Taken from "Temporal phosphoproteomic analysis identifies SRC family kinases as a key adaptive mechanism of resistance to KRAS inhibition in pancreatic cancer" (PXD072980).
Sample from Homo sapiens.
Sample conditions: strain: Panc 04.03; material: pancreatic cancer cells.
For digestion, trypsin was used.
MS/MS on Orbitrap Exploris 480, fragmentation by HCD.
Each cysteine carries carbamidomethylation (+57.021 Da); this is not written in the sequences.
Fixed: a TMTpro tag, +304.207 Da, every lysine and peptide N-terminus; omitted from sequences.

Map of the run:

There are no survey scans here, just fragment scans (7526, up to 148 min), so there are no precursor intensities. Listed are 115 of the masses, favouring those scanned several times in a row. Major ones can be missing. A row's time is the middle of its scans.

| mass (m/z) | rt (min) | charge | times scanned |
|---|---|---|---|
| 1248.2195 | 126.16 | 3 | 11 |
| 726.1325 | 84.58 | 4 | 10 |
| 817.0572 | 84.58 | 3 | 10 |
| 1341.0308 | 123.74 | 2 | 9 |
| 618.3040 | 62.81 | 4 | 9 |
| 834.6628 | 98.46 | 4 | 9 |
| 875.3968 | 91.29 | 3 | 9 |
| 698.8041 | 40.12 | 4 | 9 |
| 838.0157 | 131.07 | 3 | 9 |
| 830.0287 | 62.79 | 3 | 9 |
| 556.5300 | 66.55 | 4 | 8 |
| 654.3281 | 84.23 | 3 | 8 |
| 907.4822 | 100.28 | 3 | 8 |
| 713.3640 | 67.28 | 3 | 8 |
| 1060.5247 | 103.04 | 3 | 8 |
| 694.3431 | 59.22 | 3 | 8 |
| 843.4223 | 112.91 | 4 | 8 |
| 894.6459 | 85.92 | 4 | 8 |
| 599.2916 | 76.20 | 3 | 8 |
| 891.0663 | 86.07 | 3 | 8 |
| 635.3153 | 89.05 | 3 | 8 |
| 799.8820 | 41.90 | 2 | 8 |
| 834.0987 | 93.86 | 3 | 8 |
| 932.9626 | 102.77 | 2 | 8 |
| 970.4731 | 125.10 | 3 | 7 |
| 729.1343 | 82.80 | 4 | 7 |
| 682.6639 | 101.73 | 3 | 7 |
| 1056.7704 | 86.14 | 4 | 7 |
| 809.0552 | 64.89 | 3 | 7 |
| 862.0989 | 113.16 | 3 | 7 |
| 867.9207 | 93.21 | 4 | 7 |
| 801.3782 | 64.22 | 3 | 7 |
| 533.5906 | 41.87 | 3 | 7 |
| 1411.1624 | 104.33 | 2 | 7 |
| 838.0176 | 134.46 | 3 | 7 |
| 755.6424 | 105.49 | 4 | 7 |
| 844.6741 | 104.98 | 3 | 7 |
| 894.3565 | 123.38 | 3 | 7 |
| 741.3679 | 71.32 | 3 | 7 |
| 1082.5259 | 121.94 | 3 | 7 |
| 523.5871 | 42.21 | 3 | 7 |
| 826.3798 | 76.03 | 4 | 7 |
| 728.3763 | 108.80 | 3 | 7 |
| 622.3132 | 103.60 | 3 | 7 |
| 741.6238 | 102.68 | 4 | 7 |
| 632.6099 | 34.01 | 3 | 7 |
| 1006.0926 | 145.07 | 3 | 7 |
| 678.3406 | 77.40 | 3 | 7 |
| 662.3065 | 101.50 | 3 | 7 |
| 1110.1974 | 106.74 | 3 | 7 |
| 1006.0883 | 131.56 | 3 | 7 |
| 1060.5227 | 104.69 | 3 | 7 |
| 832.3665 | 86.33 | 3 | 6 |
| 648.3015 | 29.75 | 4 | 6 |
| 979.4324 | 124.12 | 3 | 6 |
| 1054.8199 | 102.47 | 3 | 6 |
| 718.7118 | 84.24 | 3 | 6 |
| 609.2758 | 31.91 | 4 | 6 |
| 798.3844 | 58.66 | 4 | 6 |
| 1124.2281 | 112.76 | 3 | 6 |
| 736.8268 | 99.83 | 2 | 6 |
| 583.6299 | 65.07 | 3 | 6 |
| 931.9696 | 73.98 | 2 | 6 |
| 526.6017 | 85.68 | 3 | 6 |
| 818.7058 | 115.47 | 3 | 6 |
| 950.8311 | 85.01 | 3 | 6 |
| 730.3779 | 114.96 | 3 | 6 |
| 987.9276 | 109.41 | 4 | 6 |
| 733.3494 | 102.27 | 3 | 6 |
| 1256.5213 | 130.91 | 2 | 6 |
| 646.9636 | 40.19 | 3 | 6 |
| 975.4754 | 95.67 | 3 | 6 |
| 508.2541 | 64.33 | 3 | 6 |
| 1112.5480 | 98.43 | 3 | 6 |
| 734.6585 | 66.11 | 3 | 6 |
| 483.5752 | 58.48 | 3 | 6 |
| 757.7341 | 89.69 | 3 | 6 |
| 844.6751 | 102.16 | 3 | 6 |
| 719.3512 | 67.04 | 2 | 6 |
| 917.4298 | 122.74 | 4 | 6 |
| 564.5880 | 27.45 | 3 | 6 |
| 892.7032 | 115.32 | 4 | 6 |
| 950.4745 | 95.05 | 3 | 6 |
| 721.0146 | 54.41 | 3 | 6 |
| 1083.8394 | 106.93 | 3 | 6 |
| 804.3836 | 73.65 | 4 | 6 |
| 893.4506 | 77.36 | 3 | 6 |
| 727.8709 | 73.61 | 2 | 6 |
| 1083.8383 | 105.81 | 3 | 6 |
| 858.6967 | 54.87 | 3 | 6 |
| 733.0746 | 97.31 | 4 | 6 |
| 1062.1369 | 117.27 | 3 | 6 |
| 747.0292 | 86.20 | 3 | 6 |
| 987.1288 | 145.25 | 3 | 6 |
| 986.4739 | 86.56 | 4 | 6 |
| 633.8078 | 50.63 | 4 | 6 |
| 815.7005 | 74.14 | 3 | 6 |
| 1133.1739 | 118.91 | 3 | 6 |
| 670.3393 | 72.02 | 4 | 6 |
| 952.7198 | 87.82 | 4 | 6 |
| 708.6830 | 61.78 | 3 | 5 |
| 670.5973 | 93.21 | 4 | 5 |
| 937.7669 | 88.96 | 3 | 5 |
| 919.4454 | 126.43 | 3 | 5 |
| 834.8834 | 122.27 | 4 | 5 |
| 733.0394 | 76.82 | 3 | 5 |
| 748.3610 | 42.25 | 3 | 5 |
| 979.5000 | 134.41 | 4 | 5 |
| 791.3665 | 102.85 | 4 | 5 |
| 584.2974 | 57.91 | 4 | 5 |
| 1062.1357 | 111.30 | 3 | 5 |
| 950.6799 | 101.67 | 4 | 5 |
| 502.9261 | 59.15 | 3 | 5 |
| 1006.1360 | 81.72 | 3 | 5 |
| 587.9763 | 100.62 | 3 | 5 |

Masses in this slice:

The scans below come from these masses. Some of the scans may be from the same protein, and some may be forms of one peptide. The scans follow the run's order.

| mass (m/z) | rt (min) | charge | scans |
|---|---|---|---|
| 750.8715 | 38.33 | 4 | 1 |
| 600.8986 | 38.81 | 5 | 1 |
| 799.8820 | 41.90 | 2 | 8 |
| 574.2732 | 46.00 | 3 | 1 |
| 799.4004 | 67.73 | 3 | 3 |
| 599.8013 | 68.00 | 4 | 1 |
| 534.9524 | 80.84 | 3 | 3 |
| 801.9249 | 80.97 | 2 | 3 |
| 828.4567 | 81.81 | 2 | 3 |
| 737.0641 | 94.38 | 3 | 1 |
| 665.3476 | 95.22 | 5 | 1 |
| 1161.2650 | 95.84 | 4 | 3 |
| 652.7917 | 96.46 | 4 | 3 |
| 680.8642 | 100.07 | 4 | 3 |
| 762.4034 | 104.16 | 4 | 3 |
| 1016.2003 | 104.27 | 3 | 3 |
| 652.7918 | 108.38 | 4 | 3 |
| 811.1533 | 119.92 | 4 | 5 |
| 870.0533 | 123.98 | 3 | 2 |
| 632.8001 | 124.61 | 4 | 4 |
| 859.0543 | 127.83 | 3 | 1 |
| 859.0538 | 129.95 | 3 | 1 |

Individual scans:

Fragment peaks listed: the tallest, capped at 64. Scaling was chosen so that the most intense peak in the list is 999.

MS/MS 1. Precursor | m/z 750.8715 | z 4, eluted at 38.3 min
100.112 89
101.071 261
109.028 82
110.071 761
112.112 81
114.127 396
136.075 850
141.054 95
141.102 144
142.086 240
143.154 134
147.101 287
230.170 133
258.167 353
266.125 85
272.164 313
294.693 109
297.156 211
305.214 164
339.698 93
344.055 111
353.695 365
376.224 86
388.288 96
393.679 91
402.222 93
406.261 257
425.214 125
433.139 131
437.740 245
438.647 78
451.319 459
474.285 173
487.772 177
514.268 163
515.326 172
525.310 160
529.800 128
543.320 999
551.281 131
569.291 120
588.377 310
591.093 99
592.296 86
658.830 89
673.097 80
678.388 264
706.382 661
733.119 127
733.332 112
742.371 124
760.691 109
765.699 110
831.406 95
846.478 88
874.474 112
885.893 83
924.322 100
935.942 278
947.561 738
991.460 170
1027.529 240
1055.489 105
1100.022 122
Sequence: THYPAQQGEYQTHQPVY(+79.97)HK
Assignment confidence: low
Competing matches: THYPAQQGEY(+79.97)QTHQPVYHK [very low]
Localization is not certain.
Source protein: BAG family molecular chaperone regulator 3 (BAG3, O95817)
Identified fragments, assuming the first:
543.32 b2
136.08 imm. Y
110.07 imm. H
706.38 b3
451.32 y1
353.70 b3(2+)
272.16 b2(2+)
588.38 y2
935.94 y12(2+)
678.39 a3
101.07 imm. Q
406.26 b1
437.74 b5(2+)
1027.53 y5
297.16 int(PAQ)
515.33 a2
991.46 y13-17(2+)
305.21 cleaved tag
514.27 y5(2+)
525.31 b2-18
425.21 int(PAQQ)
874.47 b5
765.70 y16(3+)
294.69 y2(2+)
1055.49 y14-17(2+)
831.41 y3
402.22 b4(2+)
658.83 b9(2+)
846.48 a5
266.13 int(HQ)

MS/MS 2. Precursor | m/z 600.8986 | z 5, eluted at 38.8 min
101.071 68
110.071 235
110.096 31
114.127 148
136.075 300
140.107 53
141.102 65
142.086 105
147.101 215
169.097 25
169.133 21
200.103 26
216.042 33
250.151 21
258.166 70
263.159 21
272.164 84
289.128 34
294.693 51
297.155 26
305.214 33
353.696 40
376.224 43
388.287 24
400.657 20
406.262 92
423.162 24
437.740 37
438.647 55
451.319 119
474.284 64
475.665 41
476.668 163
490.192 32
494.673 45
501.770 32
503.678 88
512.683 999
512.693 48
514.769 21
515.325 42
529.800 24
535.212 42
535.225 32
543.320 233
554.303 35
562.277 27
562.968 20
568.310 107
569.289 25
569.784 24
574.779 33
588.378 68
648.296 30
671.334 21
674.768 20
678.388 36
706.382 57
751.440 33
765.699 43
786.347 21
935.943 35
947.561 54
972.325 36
Sequence: THYPAQQGEY(+79.97)QTHQPVYHK
Assignment confidence: fairly high
Source protein: BAG family molecular chaperone regulator 3 (BAG3, O95817)
Identified fragments:
136.08 imm. Y
110.07 imm. H
543.32 b2
451.32 y1
406.26 b1
272.16 b2(2+)
101.07 imm. Q
588.38 y2
474.28 y5(2+)
706.38 b3
947.56 y5
294.69 y2(2+)
765.70 y16(3+)
376.22 y3(2+)
515.33 a2
353.70 b3(2+)
437.74 b5(2+)
678.39 a3
935.94 y12(2+)
751.44 y3
305.21 cleaved tag
216.04 imm. Y(ph)
501.77 b6(2+)
562.28 y10(3+)
297.16 int(PAQ)
529.80 y6-17(2+)
263.16 b2-18(2+)

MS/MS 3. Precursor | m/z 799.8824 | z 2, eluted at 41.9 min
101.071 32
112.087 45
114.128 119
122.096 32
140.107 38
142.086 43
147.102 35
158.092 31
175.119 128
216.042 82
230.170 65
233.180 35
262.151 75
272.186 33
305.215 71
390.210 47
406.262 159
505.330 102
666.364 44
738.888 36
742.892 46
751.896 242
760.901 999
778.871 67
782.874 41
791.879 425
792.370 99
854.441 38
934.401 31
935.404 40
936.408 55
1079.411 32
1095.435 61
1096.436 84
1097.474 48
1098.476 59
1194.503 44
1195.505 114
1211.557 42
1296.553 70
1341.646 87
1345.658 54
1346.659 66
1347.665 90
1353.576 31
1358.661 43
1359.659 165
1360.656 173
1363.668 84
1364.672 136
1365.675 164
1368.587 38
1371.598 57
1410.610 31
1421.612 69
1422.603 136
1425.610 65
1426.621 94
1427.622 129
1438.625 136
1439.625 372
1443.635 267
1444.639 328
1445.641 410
Sequence: TVCSTY(+79.97)LQSR
Assignment confidence: low
Competing matches: TVCST(+79.97)YLQSR [very low]; TVCS(+79.97)TYLQSR [very low]
Localization is not certain.
Source protein: Homeodomain-interacting protein kinase 3 (HIPK3, Q9H422)
Identified fragments, assuming the first:
406.26 b1
175.12 y1
505.33 b2
216.04 imm. Y(ph)
262.15 y2
305.22 cleaved tag
390.21 y3
112.09 imm. R-17
101.07 imm. Q
934.40 y7
158.09 y1-17

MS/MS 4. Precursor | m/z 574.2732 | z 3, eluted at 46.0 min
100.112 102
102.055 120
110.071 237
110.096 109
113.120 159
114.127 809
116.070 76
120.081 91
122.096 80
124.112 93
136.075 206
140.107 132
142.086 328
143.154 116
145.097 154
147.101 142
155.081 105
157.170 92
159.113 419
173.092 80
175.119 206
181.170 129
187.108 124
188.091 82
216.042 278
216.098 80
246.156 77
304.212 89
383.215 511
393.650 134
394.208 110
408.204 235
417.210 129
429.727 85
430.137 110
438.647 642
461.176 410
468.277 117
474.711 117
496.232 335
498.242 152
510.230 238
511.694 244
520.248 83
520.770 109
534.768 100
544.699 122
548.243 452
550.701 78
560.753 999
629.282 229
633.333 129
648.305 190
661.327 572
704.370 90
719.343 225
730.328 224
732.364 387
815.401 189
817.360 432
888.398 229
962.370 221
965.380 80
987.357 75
Sequence: Y(+79.97)LATASTMDHAR
Assignment confidence: high
Source protein: Myelin basic protein (MBP, P02686)
Identified fragments:
661.33 b2
383.22 y3
548.24 b1
817.36 y7
732.36 b3
216.04 imm. Y(ph)
110.07 imm. H
629.28 y5
888.40 y8
730.33 y6
175.12 y1
136.08 imm. Y
815.40 b4-18
498.24 y4
633.33 a2
704.37 a3
520.25 a1
246.16 y2

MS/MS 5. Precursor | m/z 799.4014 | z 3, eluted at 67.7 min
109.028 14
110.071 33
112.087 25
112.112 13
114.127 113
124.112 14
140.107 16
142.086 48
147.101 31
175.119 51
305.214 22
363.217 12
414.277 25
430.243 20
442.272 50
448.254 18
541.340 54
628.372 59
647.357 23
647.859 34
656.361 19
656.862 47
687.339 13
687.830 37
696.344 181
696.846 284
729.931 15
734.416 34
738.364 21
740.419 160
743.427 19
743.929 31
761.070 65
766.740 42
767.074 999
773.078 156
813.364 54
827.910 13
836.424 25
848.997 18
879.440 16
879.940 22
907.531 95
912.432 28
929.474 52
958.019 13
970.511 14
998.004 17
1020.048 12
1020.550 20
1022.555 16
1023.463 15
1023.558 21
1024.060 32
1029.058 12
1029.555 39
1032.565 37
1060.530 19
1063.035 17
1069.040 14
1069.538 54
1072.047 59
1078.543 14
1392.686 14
Sequence: HVSPVT(+79.97)PPREVPIY(+79.97)ANR
Assignment confidence: high
Source protein: Disintegrin and metalloproteinase domain-containing protein 9 (ADAM9, Q13443)
Identified fragments:
696.85 y11(2+) iso1
696.34 y11(2+)
907.53 b6-98
628.37 b3
813.36 y6
541.34 b2
175.12 y1
442.27 b1
766.74 parent-98(3+)
687.83 y11-17(2+)
110.07 imm. H
743.93 b11-98(2+) iso1
912.43 y7
414.28 a1
112.09 imm. R-17
879.94 y15-98(2+) iso1
305.21 cleaved tag
743.43 b11-98(2+)
879.44 y15-98(2+)
1023.46 y8-18
687.34 y11-18(2+)
363.22 b4(2+)

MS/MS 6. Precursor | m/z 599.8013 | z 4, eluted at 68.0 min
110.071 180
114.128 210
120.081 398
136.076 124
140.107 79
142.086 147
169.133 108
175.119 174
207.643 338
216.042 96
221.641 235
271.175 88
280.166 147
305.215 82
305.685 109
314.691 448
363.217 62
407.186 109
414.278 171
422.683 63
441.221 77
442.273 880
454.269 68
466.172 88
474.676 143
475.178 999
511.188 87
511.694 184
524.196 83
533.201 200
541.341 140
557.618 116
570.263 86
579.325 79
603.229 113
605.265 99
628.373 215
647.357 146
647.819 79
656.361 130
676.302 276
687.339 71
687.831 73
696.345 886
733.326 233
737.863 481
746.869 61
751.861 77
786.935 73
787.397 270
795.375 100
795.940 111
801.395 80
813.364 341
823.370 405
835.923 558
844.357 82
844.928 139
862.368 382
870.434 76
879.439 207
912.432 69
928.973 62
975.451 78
The same neutral mass as scan 5, at another charge and at about the same time. Recurring here: that scan's b1, b2, b3, b4(2+), y1, y6, y7 and y11(2+).
Sequence: HVSPVT(+79.97)PPREVPIY(+79.97)ANR
Assignment confidence: high
Source protein: Disintegrin and metalloproteinase domain-containing protein 9 (ADAM9, Q13443)
Identified fragments:
696.35 y11(2+)
442.27 b1
835.92 y14-98(2+)
737.86 y12-98(2+)
314.69 b3(2+)
813.36 y6
787.40 y13-98(2+)
221.64 b1(2+)
628.37 b3
879.44 y15-98(2+)
110.07 imm. H
175.12 y1
414.28 a1
541.34 b2
136.08 imm. Y
603.23 y4
305.69 b3-18(2+)
407.19 y6(2+)
216.04 imm. Y(ph)
271.18 b2(2+)
305.22 cleaved tag
579.33 int(PPREV)
647.82 y10(2+)
687.83 y11-17(2+)
687.34 y11-18(2+)
912.43 y7
454.27 b6-98(2+)
363.22 b4(2+)
928.97 y16-98(2+)

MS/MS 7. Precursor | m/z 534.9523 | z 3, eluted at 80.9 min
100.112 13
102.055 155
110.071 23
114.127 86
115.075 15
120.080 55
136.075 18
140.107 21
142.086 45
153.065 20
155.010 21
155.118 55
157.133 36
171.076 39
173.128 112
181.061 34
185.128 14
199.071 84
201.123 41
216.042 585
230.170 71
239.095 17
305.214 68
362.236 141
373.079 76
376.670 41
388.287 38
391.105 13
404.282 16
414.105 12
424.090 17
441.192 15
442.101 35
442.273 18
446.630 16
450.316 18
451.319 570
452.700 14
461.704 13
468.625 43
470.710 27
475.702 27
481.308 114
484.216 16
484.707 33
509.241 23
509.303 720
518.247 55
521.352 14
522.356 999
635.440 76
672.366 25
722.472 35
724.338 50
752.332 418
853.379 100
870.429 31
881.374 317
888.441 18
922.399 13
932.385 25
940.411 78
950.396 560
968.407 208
Sequence: GFY(+79.97)ESLAK
Assignment confidence: high
Source protein: Pleckstrin homology domain-containing family A member 1 (PLEKHA1, Q9HB21)
Identified fragments:
522.36 y2
509.30 b2
216.04 imm. Y(ph)
451.32 y1
950.40 b5-18
752.33 b3
881.37 b4
968.41 b5
102.06 imm. E
362.24 b1
481.31 a2
173.13 int(SL-28)
853.38 a4
940.41 a5
373.08 int(Y(+79.97)E)
635.44 y3
305.21 cleaved tag
120.08 imm. F
724.34 a3
201.12 int(SL)
157.13 int(LA-28)
722.47 y4
136.08 imm. Y
185.13 int(LA)
391.11 int(FY(+79.97))

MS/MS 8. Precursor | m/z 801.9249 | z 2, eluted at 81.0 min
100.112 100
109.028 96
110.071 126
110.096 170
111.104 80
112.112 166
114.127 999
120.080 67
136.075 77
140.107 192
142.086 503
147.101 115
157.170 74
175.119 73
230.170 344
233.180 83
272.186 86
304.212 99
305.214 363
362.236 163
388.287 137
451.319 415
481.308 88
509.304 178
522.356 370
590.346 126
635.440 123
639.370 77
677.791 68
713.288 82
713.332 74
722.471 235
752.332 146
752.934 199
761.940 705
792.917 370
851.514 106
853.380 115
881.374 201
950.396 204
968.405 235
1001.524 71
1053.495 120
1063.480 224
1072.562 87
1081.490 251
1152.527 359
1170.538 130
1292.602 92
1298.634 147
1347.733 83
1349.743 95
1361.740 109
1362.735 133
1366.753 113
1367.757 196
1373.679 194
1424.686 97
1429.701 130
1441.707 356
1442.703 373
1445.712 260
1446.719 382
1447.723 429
Same neutral mass as scan 7, at another charge and at about the same time. Shared peaks include scan 7's b2, b3, b4, b5, y1, y2, y3 and y4.
Sequence: GFY(+79.97)ESLAK
Assignment confidence: high
Source protein: Pleckstrin homology domain-containing family A member 1 (PLEKHA1, Q9HB21)
Identified fragments:
451.32 y1
522.36 y2
792.92 parent-18(2+)
305.21 cleaved tag
1152.53 b7
1081.49 b6
722.47 y4
968.41 b5
1063.48 b6-18
950.40 b5-18
881.37 b4
752.93 parent-98(2+)
509.30 b2
362.24 b1
752.33 b3
635.44 y3
1053.50 a6
853.38 a4
851.51 y5
481.31 a2
136.08 imm. Y
120.08 imm. F

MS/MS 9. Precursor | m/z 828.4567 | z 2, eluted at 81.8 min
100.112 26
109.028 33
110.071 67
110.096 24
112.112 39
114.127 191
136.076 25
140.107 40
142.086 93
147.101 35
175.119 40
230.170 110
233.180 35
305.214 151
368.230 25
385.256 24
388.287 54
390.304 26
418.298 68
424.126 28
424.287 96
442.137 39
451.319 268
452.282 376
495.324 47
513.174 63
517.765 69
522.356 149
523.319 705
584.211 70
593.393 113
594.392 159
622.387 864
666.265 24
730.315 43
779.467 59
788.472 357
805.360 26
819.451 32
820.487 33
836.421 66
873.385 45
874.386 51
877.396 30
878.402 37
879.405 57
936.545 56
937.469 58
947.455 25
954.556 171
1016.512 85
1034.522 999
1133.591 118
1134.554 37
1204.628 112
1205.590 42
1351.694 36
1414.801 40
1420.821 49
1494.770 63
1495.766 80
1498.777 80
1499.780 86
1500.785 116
Sequence: FAVPTY(+79.97)AAK
Assignment confidence: high
Source protein: Disintegrin and metalloproteinase domain-containing protein 9 (ADAM9, Q13443)
Identified fragments:
1034.52 y6
622.39 b3
523.32 b2
452.28 b1
451.32 y1
594.39 a3
305.21 cleaved tag
522.36 y2
1133.59 y7
593.39 y3
1204.63 y8
424.29 a1
1016.51 y6-18
584.21 int(PTY(+79.97)AA)
517.77 y6(2+)
836.42 y4
513.17 int(PTY(+79.97)A)
779.47 parent-98(2+)
937.47 y5
495.32 a2
1205.59 b8
442.14 int(PTY(+79.97))
1134.55 b7
820.49 b5
819.45 parent-18(2+)
424.13 int(PTY(+79.97)-18)
136.08 imm. Y

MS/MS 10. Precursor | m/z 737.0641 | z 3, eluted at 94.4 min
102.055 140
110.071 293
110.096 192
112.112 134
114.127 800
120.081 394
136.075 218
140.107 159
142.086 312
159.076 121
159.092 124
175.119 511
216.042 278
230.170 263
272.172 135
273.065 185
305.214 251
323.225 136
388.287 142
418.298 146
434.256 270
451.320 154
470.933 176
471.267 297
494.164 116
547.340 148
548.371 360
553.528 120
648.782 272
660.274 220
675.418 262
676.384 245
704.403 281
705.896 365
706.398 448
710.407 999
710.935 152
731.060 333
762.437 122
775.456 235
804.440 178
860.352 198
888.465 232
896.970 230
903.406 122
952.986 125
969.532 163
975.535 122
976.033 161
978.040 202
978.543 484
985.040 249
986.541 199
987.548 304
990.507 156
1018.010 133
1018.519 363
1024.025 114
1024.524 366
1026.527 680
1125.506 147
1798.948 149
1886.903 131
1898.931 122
Sequence: ELEQLKAEY(+79.97)LER
Assignment confidence: high
Source protein: TBC1 domain family member 2A (TBC1D2, Q9BYX2)
Identified fragments:
175.12 y1
731.06 parent-18(3+)
704.40 parent-98(3+)
216.04 imm. Y(ph)
434.26 b1
675.42 b6(2+)
305.21 cleaved tag
676.38 b3
775.46 b8(2+)
888.47 y11(2+)
896.97 b9(2+)
660.27 y4
136.08 imm. Y
860.35 y6
804.44 b4
710.94 b7(2+)
547.34 b2
102.06 imm. E

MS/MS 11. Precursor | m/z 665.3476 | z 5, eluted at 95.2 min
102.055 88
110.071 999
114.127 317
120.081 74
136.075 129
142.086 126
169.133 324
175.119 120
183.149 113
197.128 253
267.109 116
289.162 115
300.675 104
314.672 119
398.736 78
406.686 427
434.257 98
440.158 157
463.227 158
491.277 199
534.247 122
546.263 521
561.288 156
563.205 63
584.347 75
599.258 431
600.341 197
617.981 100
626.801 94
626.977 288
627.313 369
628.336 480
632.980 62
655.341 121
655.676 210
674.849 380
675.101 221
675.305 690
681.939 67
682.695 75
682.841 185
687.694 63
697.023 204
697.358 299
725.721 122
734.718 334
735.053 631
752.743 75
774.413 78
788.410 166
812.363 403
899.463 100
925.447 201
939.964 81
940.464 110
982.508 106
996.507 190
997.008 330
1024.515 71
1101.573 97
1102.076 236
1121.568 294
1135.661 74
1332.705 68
Sequence: EGHPVY(+79.97)PQLRPGYIPIPVLHEGAENR
Assignment confidence: fairly high
Competing matches: EGHPVYPQLRPGY(+79.97)IPIPVLHEGAENR [very low]
Localization is not certain.
Source protein: BAG family molecular chaperone regulator 3 (BAG3, O95817)
Identified fragments, assuming the first:
110.07 imm. H
675.31 y6
735.05 b16(3+) iso1
546.26 y5
628.34 b3
406.69 y7(2+)
812.36 y7
627.31 b13(3+) iso1
734.72 b16(3+)
997.01 b14(2+) iso1
169.13 int(PV-28)
697.36 b15(3+) iso1
1121.57 y10
626.98 b13(3+)
197.13 int(PV)
1102.08 b16(2+) iso1
697.02 b15(3+)
925.45 y8
491.28 b2
600.34 a3
996.51 b14(2+)
463.23 y8(2+)
440.16 int(PVY(+79.97))
561.29 y10(2+)
136.08 imm. Y
534.25 b6(2+)
175.12 y1
314.67 b3(2+)
267.11 int(HE)
289.16 y2
940.46 b13(2+) iso1
434.26 b1
1101.57 b16(2+)
102.06 imm. E
939.96 b13(2+)
752.74 y20(3+)
1024.52 y9

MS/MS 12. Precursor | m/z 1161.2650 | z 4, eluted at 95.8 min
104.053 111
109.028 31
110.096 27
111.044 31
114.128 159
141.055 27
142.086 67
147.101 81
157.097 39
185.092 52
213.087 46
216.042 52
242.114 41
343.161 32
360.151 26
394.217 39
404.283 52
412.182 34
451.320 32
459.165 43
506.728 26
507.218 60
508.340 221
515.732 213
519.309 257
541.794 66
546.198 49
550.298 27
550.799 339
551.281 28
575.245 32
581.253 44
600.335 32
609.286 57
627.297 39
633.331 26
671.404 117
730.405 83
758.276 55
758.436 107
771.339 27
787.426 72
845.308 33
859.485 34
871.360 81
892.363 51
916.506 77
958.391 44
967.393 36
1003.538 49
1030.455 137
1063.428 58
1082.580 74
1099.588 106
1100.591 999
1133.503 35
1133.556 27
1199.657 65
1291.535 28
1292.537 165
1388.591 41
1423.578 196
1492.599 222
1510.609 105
Sequence: VDPNGY(+79.97)MMMSPSGGCSPDIGGGPSSSSSSSNAVPSGTSYGK
Assignment confidence: fairly high
Identified fragments:
1100.59 y8
550.80 y8(2+)
519.31 b2
1492.60 b10-18
508.34 y2
1423.58 b9
1292.54 b8
1030.46 b6
671.40 y3
104.05 imm. M
758.44 y4
1510.61 b10
730.41 b4
916.51 y6
1082.58 y8-18
787.43 b5
541.79 y8-18(2+)
1199.66 y9
185.09 int(SP)
216.04 imm. Y(ph)
404.28 b1
1003.54 y7
546.20 int(PSGGCS)
213.09 int(DP)
459.17 int(PSGGC)
242.11 int(PSG)
157.10 int(SP-28)
859.49 y5
451.32 y1
343.16 int(DIGG)
600.34 y9(2+)
360.15 int(SSNA)

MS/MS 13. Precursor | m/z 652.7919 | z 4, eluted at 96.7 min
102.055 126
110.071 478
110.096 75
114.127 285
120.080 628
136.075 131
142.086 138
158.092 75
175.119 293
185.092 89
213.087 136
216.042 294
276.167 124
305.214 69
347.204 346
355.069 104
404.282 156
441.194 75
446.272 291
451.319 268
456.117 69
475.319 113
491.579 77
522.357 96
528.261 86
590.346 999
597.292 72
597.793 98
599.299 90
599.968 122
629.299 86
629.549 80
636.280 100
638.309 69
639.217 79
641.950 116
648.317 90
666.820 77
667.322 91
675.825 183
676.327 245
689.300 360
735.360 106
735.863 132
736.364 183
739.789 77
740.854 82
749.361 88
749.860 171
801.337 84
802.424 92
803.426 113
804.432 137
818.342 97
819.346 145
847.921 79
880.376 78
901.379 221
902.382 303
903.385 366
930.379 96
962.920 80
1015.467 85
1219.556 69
Sequence: VADPDHDHTGFLT(+79.97)EY(+79.97)VATR
Assignment confidence: fairly high
Competing matches: VADPDHDHT(+79.97)GFLTEY(+79.97)VATR [very low]
Localization is not certain.
Source protein: Mitogen-activated protein kinase 1 (MAPK1, P28482)
Identified fragments, assuming the first:
590.35 b3
120.08 imm. F
110.07 imm. H
689.30 y5
347.20 y3
216.04 imm. Y(ph)
175.12 y1
446.27 y4
901.38 y7-98
404.28 b1
213.09 int(DP)
136.08 imm. Y
102.06 imm. E
276.17 y2
475.32 b2
818.34 y6
802.42 b5
185.09 int(DP-28)
158.09 y1-17
305.21 cleaved tag

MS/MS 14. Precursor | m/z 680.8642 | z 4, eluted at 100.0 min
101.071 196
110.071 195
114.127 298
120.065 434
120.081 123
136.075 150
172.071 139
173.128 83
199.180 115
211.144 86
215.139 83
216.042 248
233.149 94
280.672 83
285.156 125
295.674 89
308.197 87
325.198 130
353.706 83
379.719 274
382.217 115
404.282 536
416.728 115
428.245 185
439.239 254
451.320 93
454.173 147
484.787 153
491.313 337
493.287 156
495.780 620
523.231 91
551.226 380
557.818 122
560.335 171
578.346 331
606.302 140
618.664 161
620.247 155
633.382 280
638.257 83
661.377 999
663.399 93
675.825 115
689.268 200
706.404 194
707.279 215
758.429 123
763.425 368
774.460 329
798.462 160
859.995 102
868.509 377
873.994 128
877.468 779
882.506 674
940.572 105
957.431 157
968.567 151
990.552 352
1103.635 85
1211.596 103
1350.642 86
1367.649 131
Sequence: VSSQGNLIPARPAPAPPLY(+79.97)SSLT
Assignment confidence: fairly high
Source protein: Disintegrin and metalloproteinase domain-containing protein 9 (ADAM9, Q13443)
Identified fragments:
877.47 b6
882.51 b15(2+)
404.28 b1
120.07 y1
551.23 int(PPLY(+79.97))
763.43 b5
990.55 b7
491.31 b2
578.35 b3
216.04 imm. Y(ph)
101.07 imm. Q
706.40 b4
560.34 b3-18
798.46 b13(2+)
957.43 y8
493.29 int(PARPA)
136.08 imm. Y
454.17 int(PLY(+79.97))
325.20 int(PAR)
873.99 b15-17(2+)
285.16 int(GNL)
233.15 y2
308.20 int(PPL)
1103.64 b8
638.26 int(PPLY(+79.97)S)
215.14 y2-18

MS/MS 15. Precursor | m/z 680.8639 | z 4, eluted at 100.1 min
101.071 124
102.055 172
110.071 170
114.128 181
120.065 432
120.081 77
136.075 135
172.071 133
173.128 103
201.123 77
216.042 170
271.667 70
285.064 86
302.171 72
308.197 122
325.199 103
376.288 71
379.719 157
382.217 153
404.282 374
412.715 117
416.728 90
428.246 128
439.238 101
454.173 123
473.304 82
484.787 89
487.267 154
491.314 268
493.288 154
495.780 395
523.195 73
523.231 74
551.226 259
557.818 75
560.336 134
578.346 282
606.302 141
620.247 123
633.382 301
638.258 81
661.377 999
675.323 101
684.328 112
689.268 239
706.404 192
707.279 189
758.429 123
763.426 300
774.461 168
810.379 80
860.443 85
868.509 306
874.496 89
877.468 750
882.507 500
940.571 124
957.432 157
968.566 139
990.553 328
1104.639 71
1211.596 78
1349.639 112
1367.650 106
The same precursor as scan 14 and at about the same time. Shared peaks include scan 14's b3, b4, b5, b6, b7, b15(2+), y1 and y8.
Sequence: VSSQGNLIPARPAPAPPLY(+79.97)SSLT
Assignment confidence: medium
Competing matches: VSSQGNLIPARPAPAPPLYSS(+79.97)LT [very low]
Localization is not certain.
Source protein: Disintegrin and metalloproteinase domain-containing protein 9 (ADAM9, Q13443)
Identified fragments, assuming the first:
877.47 b6
882.51 b15(2+)
120.07 y1
404.28 b1
990.55 b7
763.43 b5
578.35 b3
491.31 b2
551.23 int(PPLY(+79.97))
706.40 b4
102.06 y1-18
216.04 imm. Y(ph)
957.43 y8
493.29 int(PARPA)
136.08 imm. Y
560.34 b3-18
101.07 imm. Q
454.17 int(PLY(+79.97))
308.20 int(PPL)
325.20 int(PAR)
860.44 b6-17
473.30 b2-18
638.26 int(PPLY(+79.97)S)
302.17 y3-18
376.29 a1

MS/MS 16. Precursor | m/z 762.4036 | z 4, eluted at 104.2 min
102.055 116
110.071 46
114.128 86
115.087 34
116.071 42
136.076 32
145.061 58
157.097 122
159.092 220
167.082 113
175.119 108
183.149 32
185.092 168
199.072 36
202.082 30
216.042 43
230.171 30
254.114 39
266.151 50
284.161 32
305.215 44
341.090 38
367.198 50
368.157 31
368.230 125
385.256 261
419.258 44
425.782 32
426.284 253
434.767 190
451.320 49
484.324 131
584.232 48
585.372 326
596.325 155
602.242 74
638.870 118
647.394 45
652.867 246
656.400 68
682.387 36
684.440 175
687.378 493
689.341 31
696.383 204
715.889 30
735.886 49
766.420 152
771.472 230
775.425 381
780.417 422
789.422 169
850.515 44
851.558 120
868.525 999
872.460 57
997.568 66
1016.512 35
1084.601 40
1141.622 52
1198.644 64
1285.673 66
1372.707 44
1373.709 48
Sequence: NKPY(+79.97)ISWPSSGGSEPSVTVPLR
Assignment confidence: high
Source protein: Serine/threonine-protein kinase MRCK beta (CDC42BPB, Q9Y5S2)
Identified fragments:
868.53 y8
687.38 b6-18(2+)
780.42 b7-18(2+)
585.37 y5
385.26 y3
426.28 b2(2+)
652.87 b5(2+)
771.47 y7
159.09 imm. W
696.38 b6(2+)
434.77 y8(2+)
684.44 y6
789.42 b7(2+)
185.09 int(PS)
596.33 b4(2+)
484.32 y4
368.23 y3-17
157.10 int(PS-28)
851.56 b2
102.06 imm. E
167.08 int(PS-18)
175.12 y1
1285.67 y13
997.57 y9
1198.64 y12
145.06 int(SG)
872.46 b9-18(2+)
1141.62 y11
266.15 int(PSV-18)
1373.71 y14 iso1
305.22 cleaved tag
419.26 b1
850.52 y8-18
1372.71 y14
216.04 imm. Y(ph)
1084.60 y10
341.09 int(PY(+79.97))
1016.51 b13-18(2+)
284.16 int(PSV)
136.08 imm. Y
202.08 int(SGG)

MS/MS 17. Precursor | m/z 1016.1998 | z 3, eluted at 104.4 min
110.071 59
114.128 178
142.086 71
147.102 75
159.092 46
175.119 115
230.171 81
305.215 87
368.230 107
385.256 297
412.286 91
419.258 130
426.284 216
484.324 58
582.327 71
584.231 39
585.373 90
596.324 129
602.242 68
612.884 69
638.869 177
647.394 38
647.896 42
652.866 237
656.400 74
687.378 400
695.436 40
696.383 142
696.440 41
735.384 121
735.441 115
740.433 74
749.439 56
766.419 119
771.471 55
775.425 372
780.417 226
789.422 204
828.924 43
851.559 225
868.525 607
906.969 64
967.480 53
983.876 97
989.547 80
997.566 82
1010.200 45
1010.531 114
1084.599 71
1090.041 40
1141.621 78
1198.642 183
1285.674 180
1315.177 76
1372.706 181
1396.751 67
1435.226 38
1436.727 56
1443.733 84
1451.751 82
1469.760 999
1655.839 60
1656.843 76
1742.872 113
The same neutral mass as scan 16, in a different charge state and at about the same time. Shared peaks include scan 16's y7, y8, y9, y10, y11, y12, y13 and y14.
Sequence: NKPY(+79.97)ISWPSSGGSEPSVTVPLR
Assignment confidence: fairly high
Source protein: Serine/threonine-protein kinase MRCK beta (CDC42BPB, Q9Y5S2)
Identified fragments:
1469.76 y15
868.53 y8
687.38 b6-18(2+)
385.26 y3
652.87 b5(2+)
780.42 b7-18(2+)
851.56 b2
426.28 b2(2+)
789.42 b7(2+)
1198.64 y12
1372.71 y14
1285.67 y13
696.38 b6(2+)
419.26 b1
596.32 b4(2+)
735.38 y15(2+)
175.12 y1
1010.53 parent-17(3+)
1742.87 y17
368.23 y3-17
585.37 y5
305.22 cleaved tag
997.57 y9
1451.75 y15-18
1141.62 y11
1656.84 y16 iso1
1084.60 y10
1655.84 y16
484.32 y4
771.47 y7
159.09 imm. W
1010.20 parent-18(3+)
1090.04 b14(2+)

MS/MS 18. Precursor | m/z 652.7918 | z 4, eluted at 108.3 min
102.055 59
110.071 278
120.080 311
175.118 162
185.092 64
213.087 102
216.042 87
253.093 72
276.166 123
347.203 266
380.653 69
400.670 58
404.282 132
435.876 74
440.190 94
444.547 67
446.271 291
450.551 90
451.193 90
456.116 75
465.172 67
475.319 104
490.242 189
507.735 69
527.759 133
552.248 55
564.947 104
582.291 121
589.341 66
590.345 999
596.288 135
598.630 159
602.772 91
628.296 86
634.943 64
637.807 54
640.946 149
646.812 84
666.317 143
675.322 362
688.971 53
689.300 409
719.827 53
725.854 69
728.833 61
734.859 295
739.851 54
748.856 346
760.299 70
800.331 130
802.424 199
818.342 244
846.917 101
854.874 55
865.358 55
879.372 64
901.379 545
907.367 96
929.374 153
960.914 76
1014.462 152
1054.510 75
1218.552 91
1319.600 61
Same precursor as scan 13, but 12 min later. The peaks in common include that scan's b3, b5, y1, y2, y3, y4, y5 and y6.
Sequence: VADPDHDHTGFLT(+79.97)EY(+79.97)VATR
Assignment confidence: high
Source protein: Mitogen-activated protein kinase 1 (MAPK1, P28482)
Identified fragments:
590.35 b3
901.38 y7-98
689.30 y5
675.32 b10(2+)
748.86 b11(2+)
120.08 imm. F
446.27 y4
110.07 imm. H
347.20 y3
818.34 y6
802.42 b5
175.12 y1
1014.46 y8-98
666.32 b10-18(2+)
596.29 b8(2+)
527.76 b7(2+)
404.28 b1
800.33 y6-18
276.17 y2
475.32 b2
213.09 int(DP)
846.92 b13-98(2+)
1218.55 y10-98
450.55 b10(3+)
451.19 y7-98(2+)
216.04 imm. Y(ph)
628.30 parent-98(4+)
646.81 b9(2+)
960.91 y16-98(2+)
1054.51 b7
253.09 int(DH)
507.74 y8-98(2+)
465.17 int(DPDH)
185.09 int(DP-28)
1319.60 y11-98
728.83 y12-98(2+)
102.06 imm. E
400.67 y6-18(2+)
854.87 y14-98(2+)
739.85 b11-18(2+)
637.81 b9-18(2+)

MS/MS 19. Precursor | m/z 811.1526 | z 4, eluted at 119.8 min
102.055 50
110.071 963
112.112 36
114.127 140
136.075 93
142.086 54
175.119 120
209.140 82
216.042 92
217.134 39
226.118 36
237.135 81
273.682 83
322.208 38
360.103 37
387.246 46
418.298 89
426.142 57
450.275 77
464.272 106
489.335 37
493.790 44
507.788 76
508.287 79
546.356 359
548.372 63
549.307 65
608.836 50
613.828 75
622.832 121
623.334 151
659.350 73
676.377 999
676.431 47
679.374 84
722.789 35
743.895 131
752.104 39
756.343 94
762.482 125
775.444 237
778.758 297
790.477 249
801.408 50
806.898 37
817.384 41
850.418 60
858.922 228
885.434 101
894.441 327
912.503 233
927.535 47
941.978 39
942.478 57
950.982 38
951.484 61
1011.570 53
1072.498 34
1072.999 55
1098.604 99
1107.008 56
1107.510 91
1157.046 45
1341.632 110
Sequence: LQPFHSTELEDDAIY(+79.97)SVHVPAGLYR
Assignment confidence: high
Source protein: ARF GTPase-activating protein GIT1 (GIT1, Q9Y2X7)
Identified fragments:
676.38 y6
110.07 imm. H
546.36 b2
894.44 b13(2+)
790.48 b4
775.44 y7
912.50 y8
858.92 b12(2+)
623.33 b8(2+) iso1
743.90 b10(2+)
762.48 a4
622.83 b8(2+)
175.12 y1
1341.63 y11
464.27 b5(2+)
885.43 b13-18(2+)
1098.60 y10
136.08 imm. Y
216.04 imm. Y(ph)
1107.51 b16-18(2+) iso1
418.30 b1
679.37 b9(2+)
209.14 int(VH-28)
237.14 int(VH)
508.29 y4
507.79 b6(2+)
613.83 b8-18(2+)
659.35 y6-17
549.31 b7-18(2+)
951.48 b14(2+) iso1
942.48 b14-17(2+)
1107.01 b16-18(2+)
1073.00 b15(2+) iso1
1011.57 y9
801.41 b11(2+)
102.06 imm. E
927.54 b5
941.98 b14-18(2+)
950.98 b14(2+)
806.90 parent-17(4+)
360.10 int(EDD)
226.12 int(QP)
1072.50 b15(2+)

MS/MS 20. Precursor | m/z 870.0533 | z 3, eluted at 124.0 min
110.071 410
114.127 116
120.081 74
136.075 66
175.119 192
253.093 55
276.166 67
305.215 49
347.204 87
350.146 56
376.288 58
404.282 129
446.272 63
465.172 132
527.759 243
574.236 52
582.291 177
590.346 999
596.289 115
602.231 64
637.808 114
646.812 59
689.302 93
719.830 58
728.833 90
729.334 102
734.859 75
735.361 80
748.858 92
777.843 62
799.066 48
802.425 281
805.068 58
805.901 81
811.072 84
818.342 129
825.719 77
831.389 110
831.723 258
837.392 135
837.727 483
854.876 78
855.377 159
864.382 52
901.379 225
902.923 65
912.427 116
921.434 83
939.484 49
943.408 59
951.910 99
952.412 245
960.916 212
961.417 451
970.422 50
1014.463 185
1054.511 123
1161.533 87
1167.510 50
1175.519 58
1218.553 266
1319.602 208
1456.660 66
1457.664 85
The same neutral mass as scan 18, at another charge, but 16 min later. The peaks in common include scan 18's b9(2+), b11(2+), y1, y2, y3, y4, y5 and y6.
Sequence: VADPDHDHTGFLT(+79.97)EY(+79.97)VATR
Assignment confidence: high
Source protein: Mitogen-activated protein kinase 1 (MAPK1, P28482)
Identified fragments:
590.35 b3
961.42 y16-98(2+) iso1
110.07 imm. H
802.43 b5
1218.55 y10-98
527.76 b7(2+)
901.38 y7-98
960.92 y16-98(2+)
1319.60 y11-98
175.12 y1
1014.46 y8-98
855.38 y14-98(2+) iso1
837.39 parent-98(3+)
465.17 int(DPDH)
404.28 b1
818.34 y6
1054.51 b7
596.29 b8(2+)
637.81 b9-18(2+)
729.33 y12-98(2+) iso1
689.30 y5
748.86 b11(2+)
728.83 y12-98(2+)
347.20 y3
1161.53 y9-98
1457.66 y12-98 iso1
854.88 y14-98(2+)
120.08 imm. F
276.17 y2
1456.66 y12-98
136.08 imm. Y
602.23 int(PDHDH)
446.27 y4
646.81 b9(2+)
376.29 a1
350.15 int(PDH)
253.09 int(DH)
864.38 parent-17(3+)
305.22 cleaved tag
939.48 b6

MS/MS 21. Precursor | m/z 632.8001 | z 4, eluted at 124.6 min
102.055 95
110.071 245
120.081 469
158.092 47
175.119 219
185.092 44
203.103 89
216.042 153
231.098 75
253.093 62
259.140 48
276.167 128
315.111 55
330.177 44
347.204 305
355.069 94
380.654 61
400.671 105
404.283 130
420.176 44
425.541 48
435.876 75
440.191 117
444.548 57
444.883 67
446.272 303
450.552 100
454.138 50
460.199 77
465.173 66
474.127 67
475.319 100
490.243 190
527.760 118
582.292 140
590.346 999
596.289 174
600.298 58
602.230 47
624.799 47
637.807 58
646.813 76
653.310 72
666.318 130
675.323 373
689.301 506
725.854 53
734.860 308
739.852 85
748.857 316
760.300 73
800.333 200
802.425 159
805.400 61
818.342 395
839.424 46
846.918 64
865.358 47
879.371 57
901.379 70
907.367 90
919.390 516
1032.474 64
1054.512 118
Compared with scan 20, the neutral mass is about 79.97 Da lighter. Shared peaks include that scan's b9(2+), b11(2+), y1, y2, y3, y4, y5 and y6.
Sequence: VADPDHDHTGFLTEY(+79.97)VATR
Assignment confidence: high
Source protein: Mitogen-activated protein kinase 1 (MAPK1, P28482)
Identified fragments:
590.35 b3
919.39 y7
689.30 y5
120.08 imm. F
818.34 y6
675.32 b10(2+)
748.86 b11(2+)
347.20 y3
446.27 y4
110.07 imm. H
175.12 y1
800.33 y6-18
596.29 b8(2+)
802.43 b5
216.04 imm. Y(ph)
404.28 b1
666.32 b10-18(2+)
276.17 y2
527.76 b7(2+)
1054.51 b7
400.67 y6-18(2+)
475.32 b2
450.55 b10(3+)
102.06 imm. E
203.10 int(TE-28)
739.85 b11-18(2+)
460.20 y7(2+)
646.81 b9(2+)
231.10 int(TE)
901.38 y7-18
474.13 int(TEY(+79.97))
465.17 int(DPDH)
1032.47 y8
846.92 b13-18(2+)
253.09 int(DH)
805.40 b12(2+)
637.81 b9-18(2+)
259.14 y2-17
602.23 int(PDHDH)
158.09 y1-17
330.18 y3-17

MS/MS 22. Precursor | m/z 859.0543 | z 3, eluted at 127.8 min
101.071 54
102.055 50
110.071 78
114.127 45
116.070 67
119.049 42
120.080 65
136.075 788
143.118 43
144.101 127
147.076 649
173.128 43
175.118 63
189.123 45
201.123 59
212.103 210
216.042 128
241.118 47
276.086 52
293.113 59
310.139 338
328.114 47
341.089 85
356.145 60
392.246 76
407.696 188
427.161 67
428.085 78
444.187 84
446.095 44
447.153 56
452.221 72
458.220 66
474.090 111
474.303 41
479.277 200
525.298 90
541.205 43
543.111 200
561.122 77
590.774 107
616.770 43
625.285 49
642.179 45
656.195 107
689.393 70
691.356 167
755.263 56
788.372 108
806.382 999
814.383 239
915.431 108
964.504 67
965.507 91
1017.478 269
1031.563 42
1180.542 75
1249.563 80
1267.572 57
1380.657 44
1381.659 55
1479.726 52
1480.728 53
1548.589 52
Sequence: SSPDDPNYSLVDDY(+79.97)SLLYQ
Assignment confidence: fairly high
Competing matches: SSPDDPNYSLVDDYS(+79.97)LLYQ [very low]
Localization is not certain.
Source protein: Proline-serine-threonine phosphatase-interacting protein 2 (PSTPIP2, Q9H939)
Identified fragments, assuming the first:
806.38 b5
136.08 imm. Y
147.08 y1
310.14 y2
1017.48 b7
212.10 int(PN)
479.28 b2
691.36 b4
216.04 imm. Y(ph)
474.09 int(DDY(+79.97))
788.37 b5-18
1249.56 b9-18
428.09 int(DY(+79.97)S-18)
561.12 int(DDY(+79.97)S)
392.25 b1
1180.54 b8
293.11 y2-17
201.12 int(SL)
1267.57 b9
1381.66 b10 iso1
101.07 imm. Q
1480.73 b11 iso1
1479.73 b11
328.11 int(PDD)
446.10 int(DY(+79.97)S)
1380.66 b10
173.13 int(SL-28)

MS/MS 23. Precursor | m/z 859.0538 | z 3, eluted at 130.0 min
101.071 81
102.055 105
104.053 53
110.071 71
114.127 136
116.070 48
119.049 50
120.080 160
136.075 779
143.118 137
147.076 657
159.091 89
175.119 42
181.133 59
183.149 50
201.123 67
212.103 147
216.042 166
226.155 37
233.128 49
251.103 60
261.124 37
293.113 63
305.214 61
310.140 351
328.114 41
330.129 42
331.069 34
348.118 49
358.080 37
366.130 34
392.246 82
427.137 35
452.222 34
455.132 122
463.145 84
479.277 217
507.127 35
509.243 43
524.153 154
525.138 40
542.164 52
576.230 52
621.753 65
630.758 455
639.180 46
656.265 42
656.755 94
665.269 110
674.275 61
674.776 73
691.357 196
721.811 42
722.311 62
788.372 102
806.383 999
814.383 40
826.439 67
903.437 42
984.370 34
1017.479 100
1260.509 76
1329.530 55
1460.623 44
Same precursor as scan 22, but 2 min later. A modification may sit on another residue here, which would move the fragments between the two sites. Shared peaks include that scan's b1, b2, b4, b5, b7, y1 and y2.
Sequence: SSPDDPNY(+79.97)SLVDDYSLLYQ
Assignment confidence: high
Source protein: Proline-serine-threonine phosphatase-interacting protein 2 (PSTPIP2, Q9H939)
Identified fragments:
806.38 b5
136.08 imm. Y
147.08 y1
310.14 y2
479.28 b2
691.36 b4
216.04 imm. Y(ph)
212.10 int(PN)
455.13 int(PNY(+79.97))
788.37 b5-18
1017.48 b7
392.25 b1
101.07 imm. Q
1260.51 b8
201.12 int(SL)
293.11 y2-17
305.21 cleaved tag
251.10 int(YS)
1329.53 b9-18
542.16 int(PNY(+79.97)S)
348.12 int(DYS-18)
1460.62 b10
330.13 int(VDD)
903.44 b6
328.11 int(PDD)
358.08 int(NY(+79.97))
331.07 int(Y(+79.97)S)
366.13 int(DYS)

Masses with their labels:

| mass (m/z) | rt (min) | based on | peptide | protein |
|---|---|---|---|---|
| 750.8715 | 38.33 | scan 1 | THYPAQQGEYQTHQPVY(+79.97)HK (site uncertain) | BAG3 |
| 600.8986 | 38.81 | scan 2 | THYPAQQGEY(+79.97)QTHQPVYHK | BAG3 |
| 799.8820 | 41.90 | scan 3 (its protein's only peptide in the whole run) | TVCSTY(+79.97)LQSR (site uncertain) | HIPK3 (rests on one peptide) |
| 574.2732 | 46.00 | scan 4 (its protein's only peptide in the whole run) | Y(+79.97)LATASTMDHAR | MBP (rests on one peptide) |
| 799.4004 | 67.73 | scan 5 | HVSPVT(+79.97)PPREVPIY(+79.97)ANR | ADAM9 |
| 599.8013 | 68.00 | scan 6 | HVSPVT(+79.97)PPREVPIY(+79.97)ANR | ADAM9 |
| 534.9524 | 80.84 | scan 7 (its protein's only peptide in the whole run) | GFY(+79.97)ESLAK | PLEKHA1 (rests on one peptide) |
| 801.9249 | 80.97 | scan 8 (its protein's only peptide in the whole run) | GFY(+79.97)ESLAK | PLEKHA1 (rests on one peptide) |
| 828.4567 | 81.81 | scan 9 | FAVPTY(+79.97)AAK | ADAM9 |
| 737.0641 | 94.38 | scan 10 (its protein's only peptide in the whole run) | ELEQLKAEY(+79.97)LER | TBC1D2 (rests on one peptide) |
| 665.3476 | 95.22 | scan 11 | EGHPVY(+79.97)PQLRPGYIPIPVLHEGAENR (site uncertain) | BAG3 |
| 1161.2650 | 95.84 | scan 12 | VDPNGY(+79.97)MMMSPSGGCSPDIGGGPSSSSSSSNAVPSGTSYGK | - |
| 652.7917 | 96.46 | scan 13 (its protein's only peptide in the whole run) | VADPDHDHTGFLT(+79.97)EY(+79.97)VATR (site uncertain) | MAPK1 (rests on one peptide) |
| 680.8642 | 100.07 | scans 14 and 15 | VSSQGNLIPARPAPAPPLY(+79.97)SSLT | ADAM9 |
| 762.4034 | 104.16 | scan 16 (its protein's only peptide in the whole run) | NKPY(+79.97)ISWPSSGGSEPSVTVPLR | CDC42BPB (rests on one peptide) |
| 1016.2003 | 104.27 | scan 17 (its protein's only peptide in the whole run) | NKPY(+79.97)ISWPSSGGSEPSVTVPLR | CDC42BPB (rests on one peptide) |
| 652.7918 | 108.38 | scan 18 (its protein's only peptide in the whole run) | VADPDHDHTGFLT(+79.97)EY(+79.97)VATR | MAPK1 (rests on one peptide) |
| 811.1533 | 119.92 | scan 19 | LQPFHSTELEDDAIY(+79.97)SVHVPAGLYR | GIT1 |
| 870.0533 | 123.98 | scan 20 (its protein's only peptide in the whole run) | VADPDHDHTGFLT(+79.97)EY(+79.97)VATR | MAPK1 (rests on one peptide) |
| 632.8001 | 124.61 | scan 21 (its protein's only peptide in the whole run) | VADPDHDHTGFLTEY(+79.97)VATR | MAPK1 (rests on one peptide) |
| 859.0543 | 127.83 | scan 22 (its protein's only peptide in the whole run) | SSPDDPNYSLVDDY(+79.97)SLLYQ (site uncertain) | PSTPIP2 (rests on one peptide) |
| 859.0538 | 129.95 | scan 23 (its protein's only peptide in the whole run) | SSPDDPNY(+79.97)SLVDDYSLLYQ | PSTPIP2 (rests on one peptide) |

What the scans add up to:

- Scans 1, 2 and 11: 2 peptides of BAG family molecular chaperone regulator 3 (BAG3, O95817). These scans cover residues 81-106 and 231-249 of its 575 residues.
- Scans 5, 6, 9, 14 and 15: 3 peptides of Disintegrin and metalloproteinase domain-containing protein 9 (ADAM9, Q13443). These scans cover residues 756-781 and 797-819 of its 819 residues.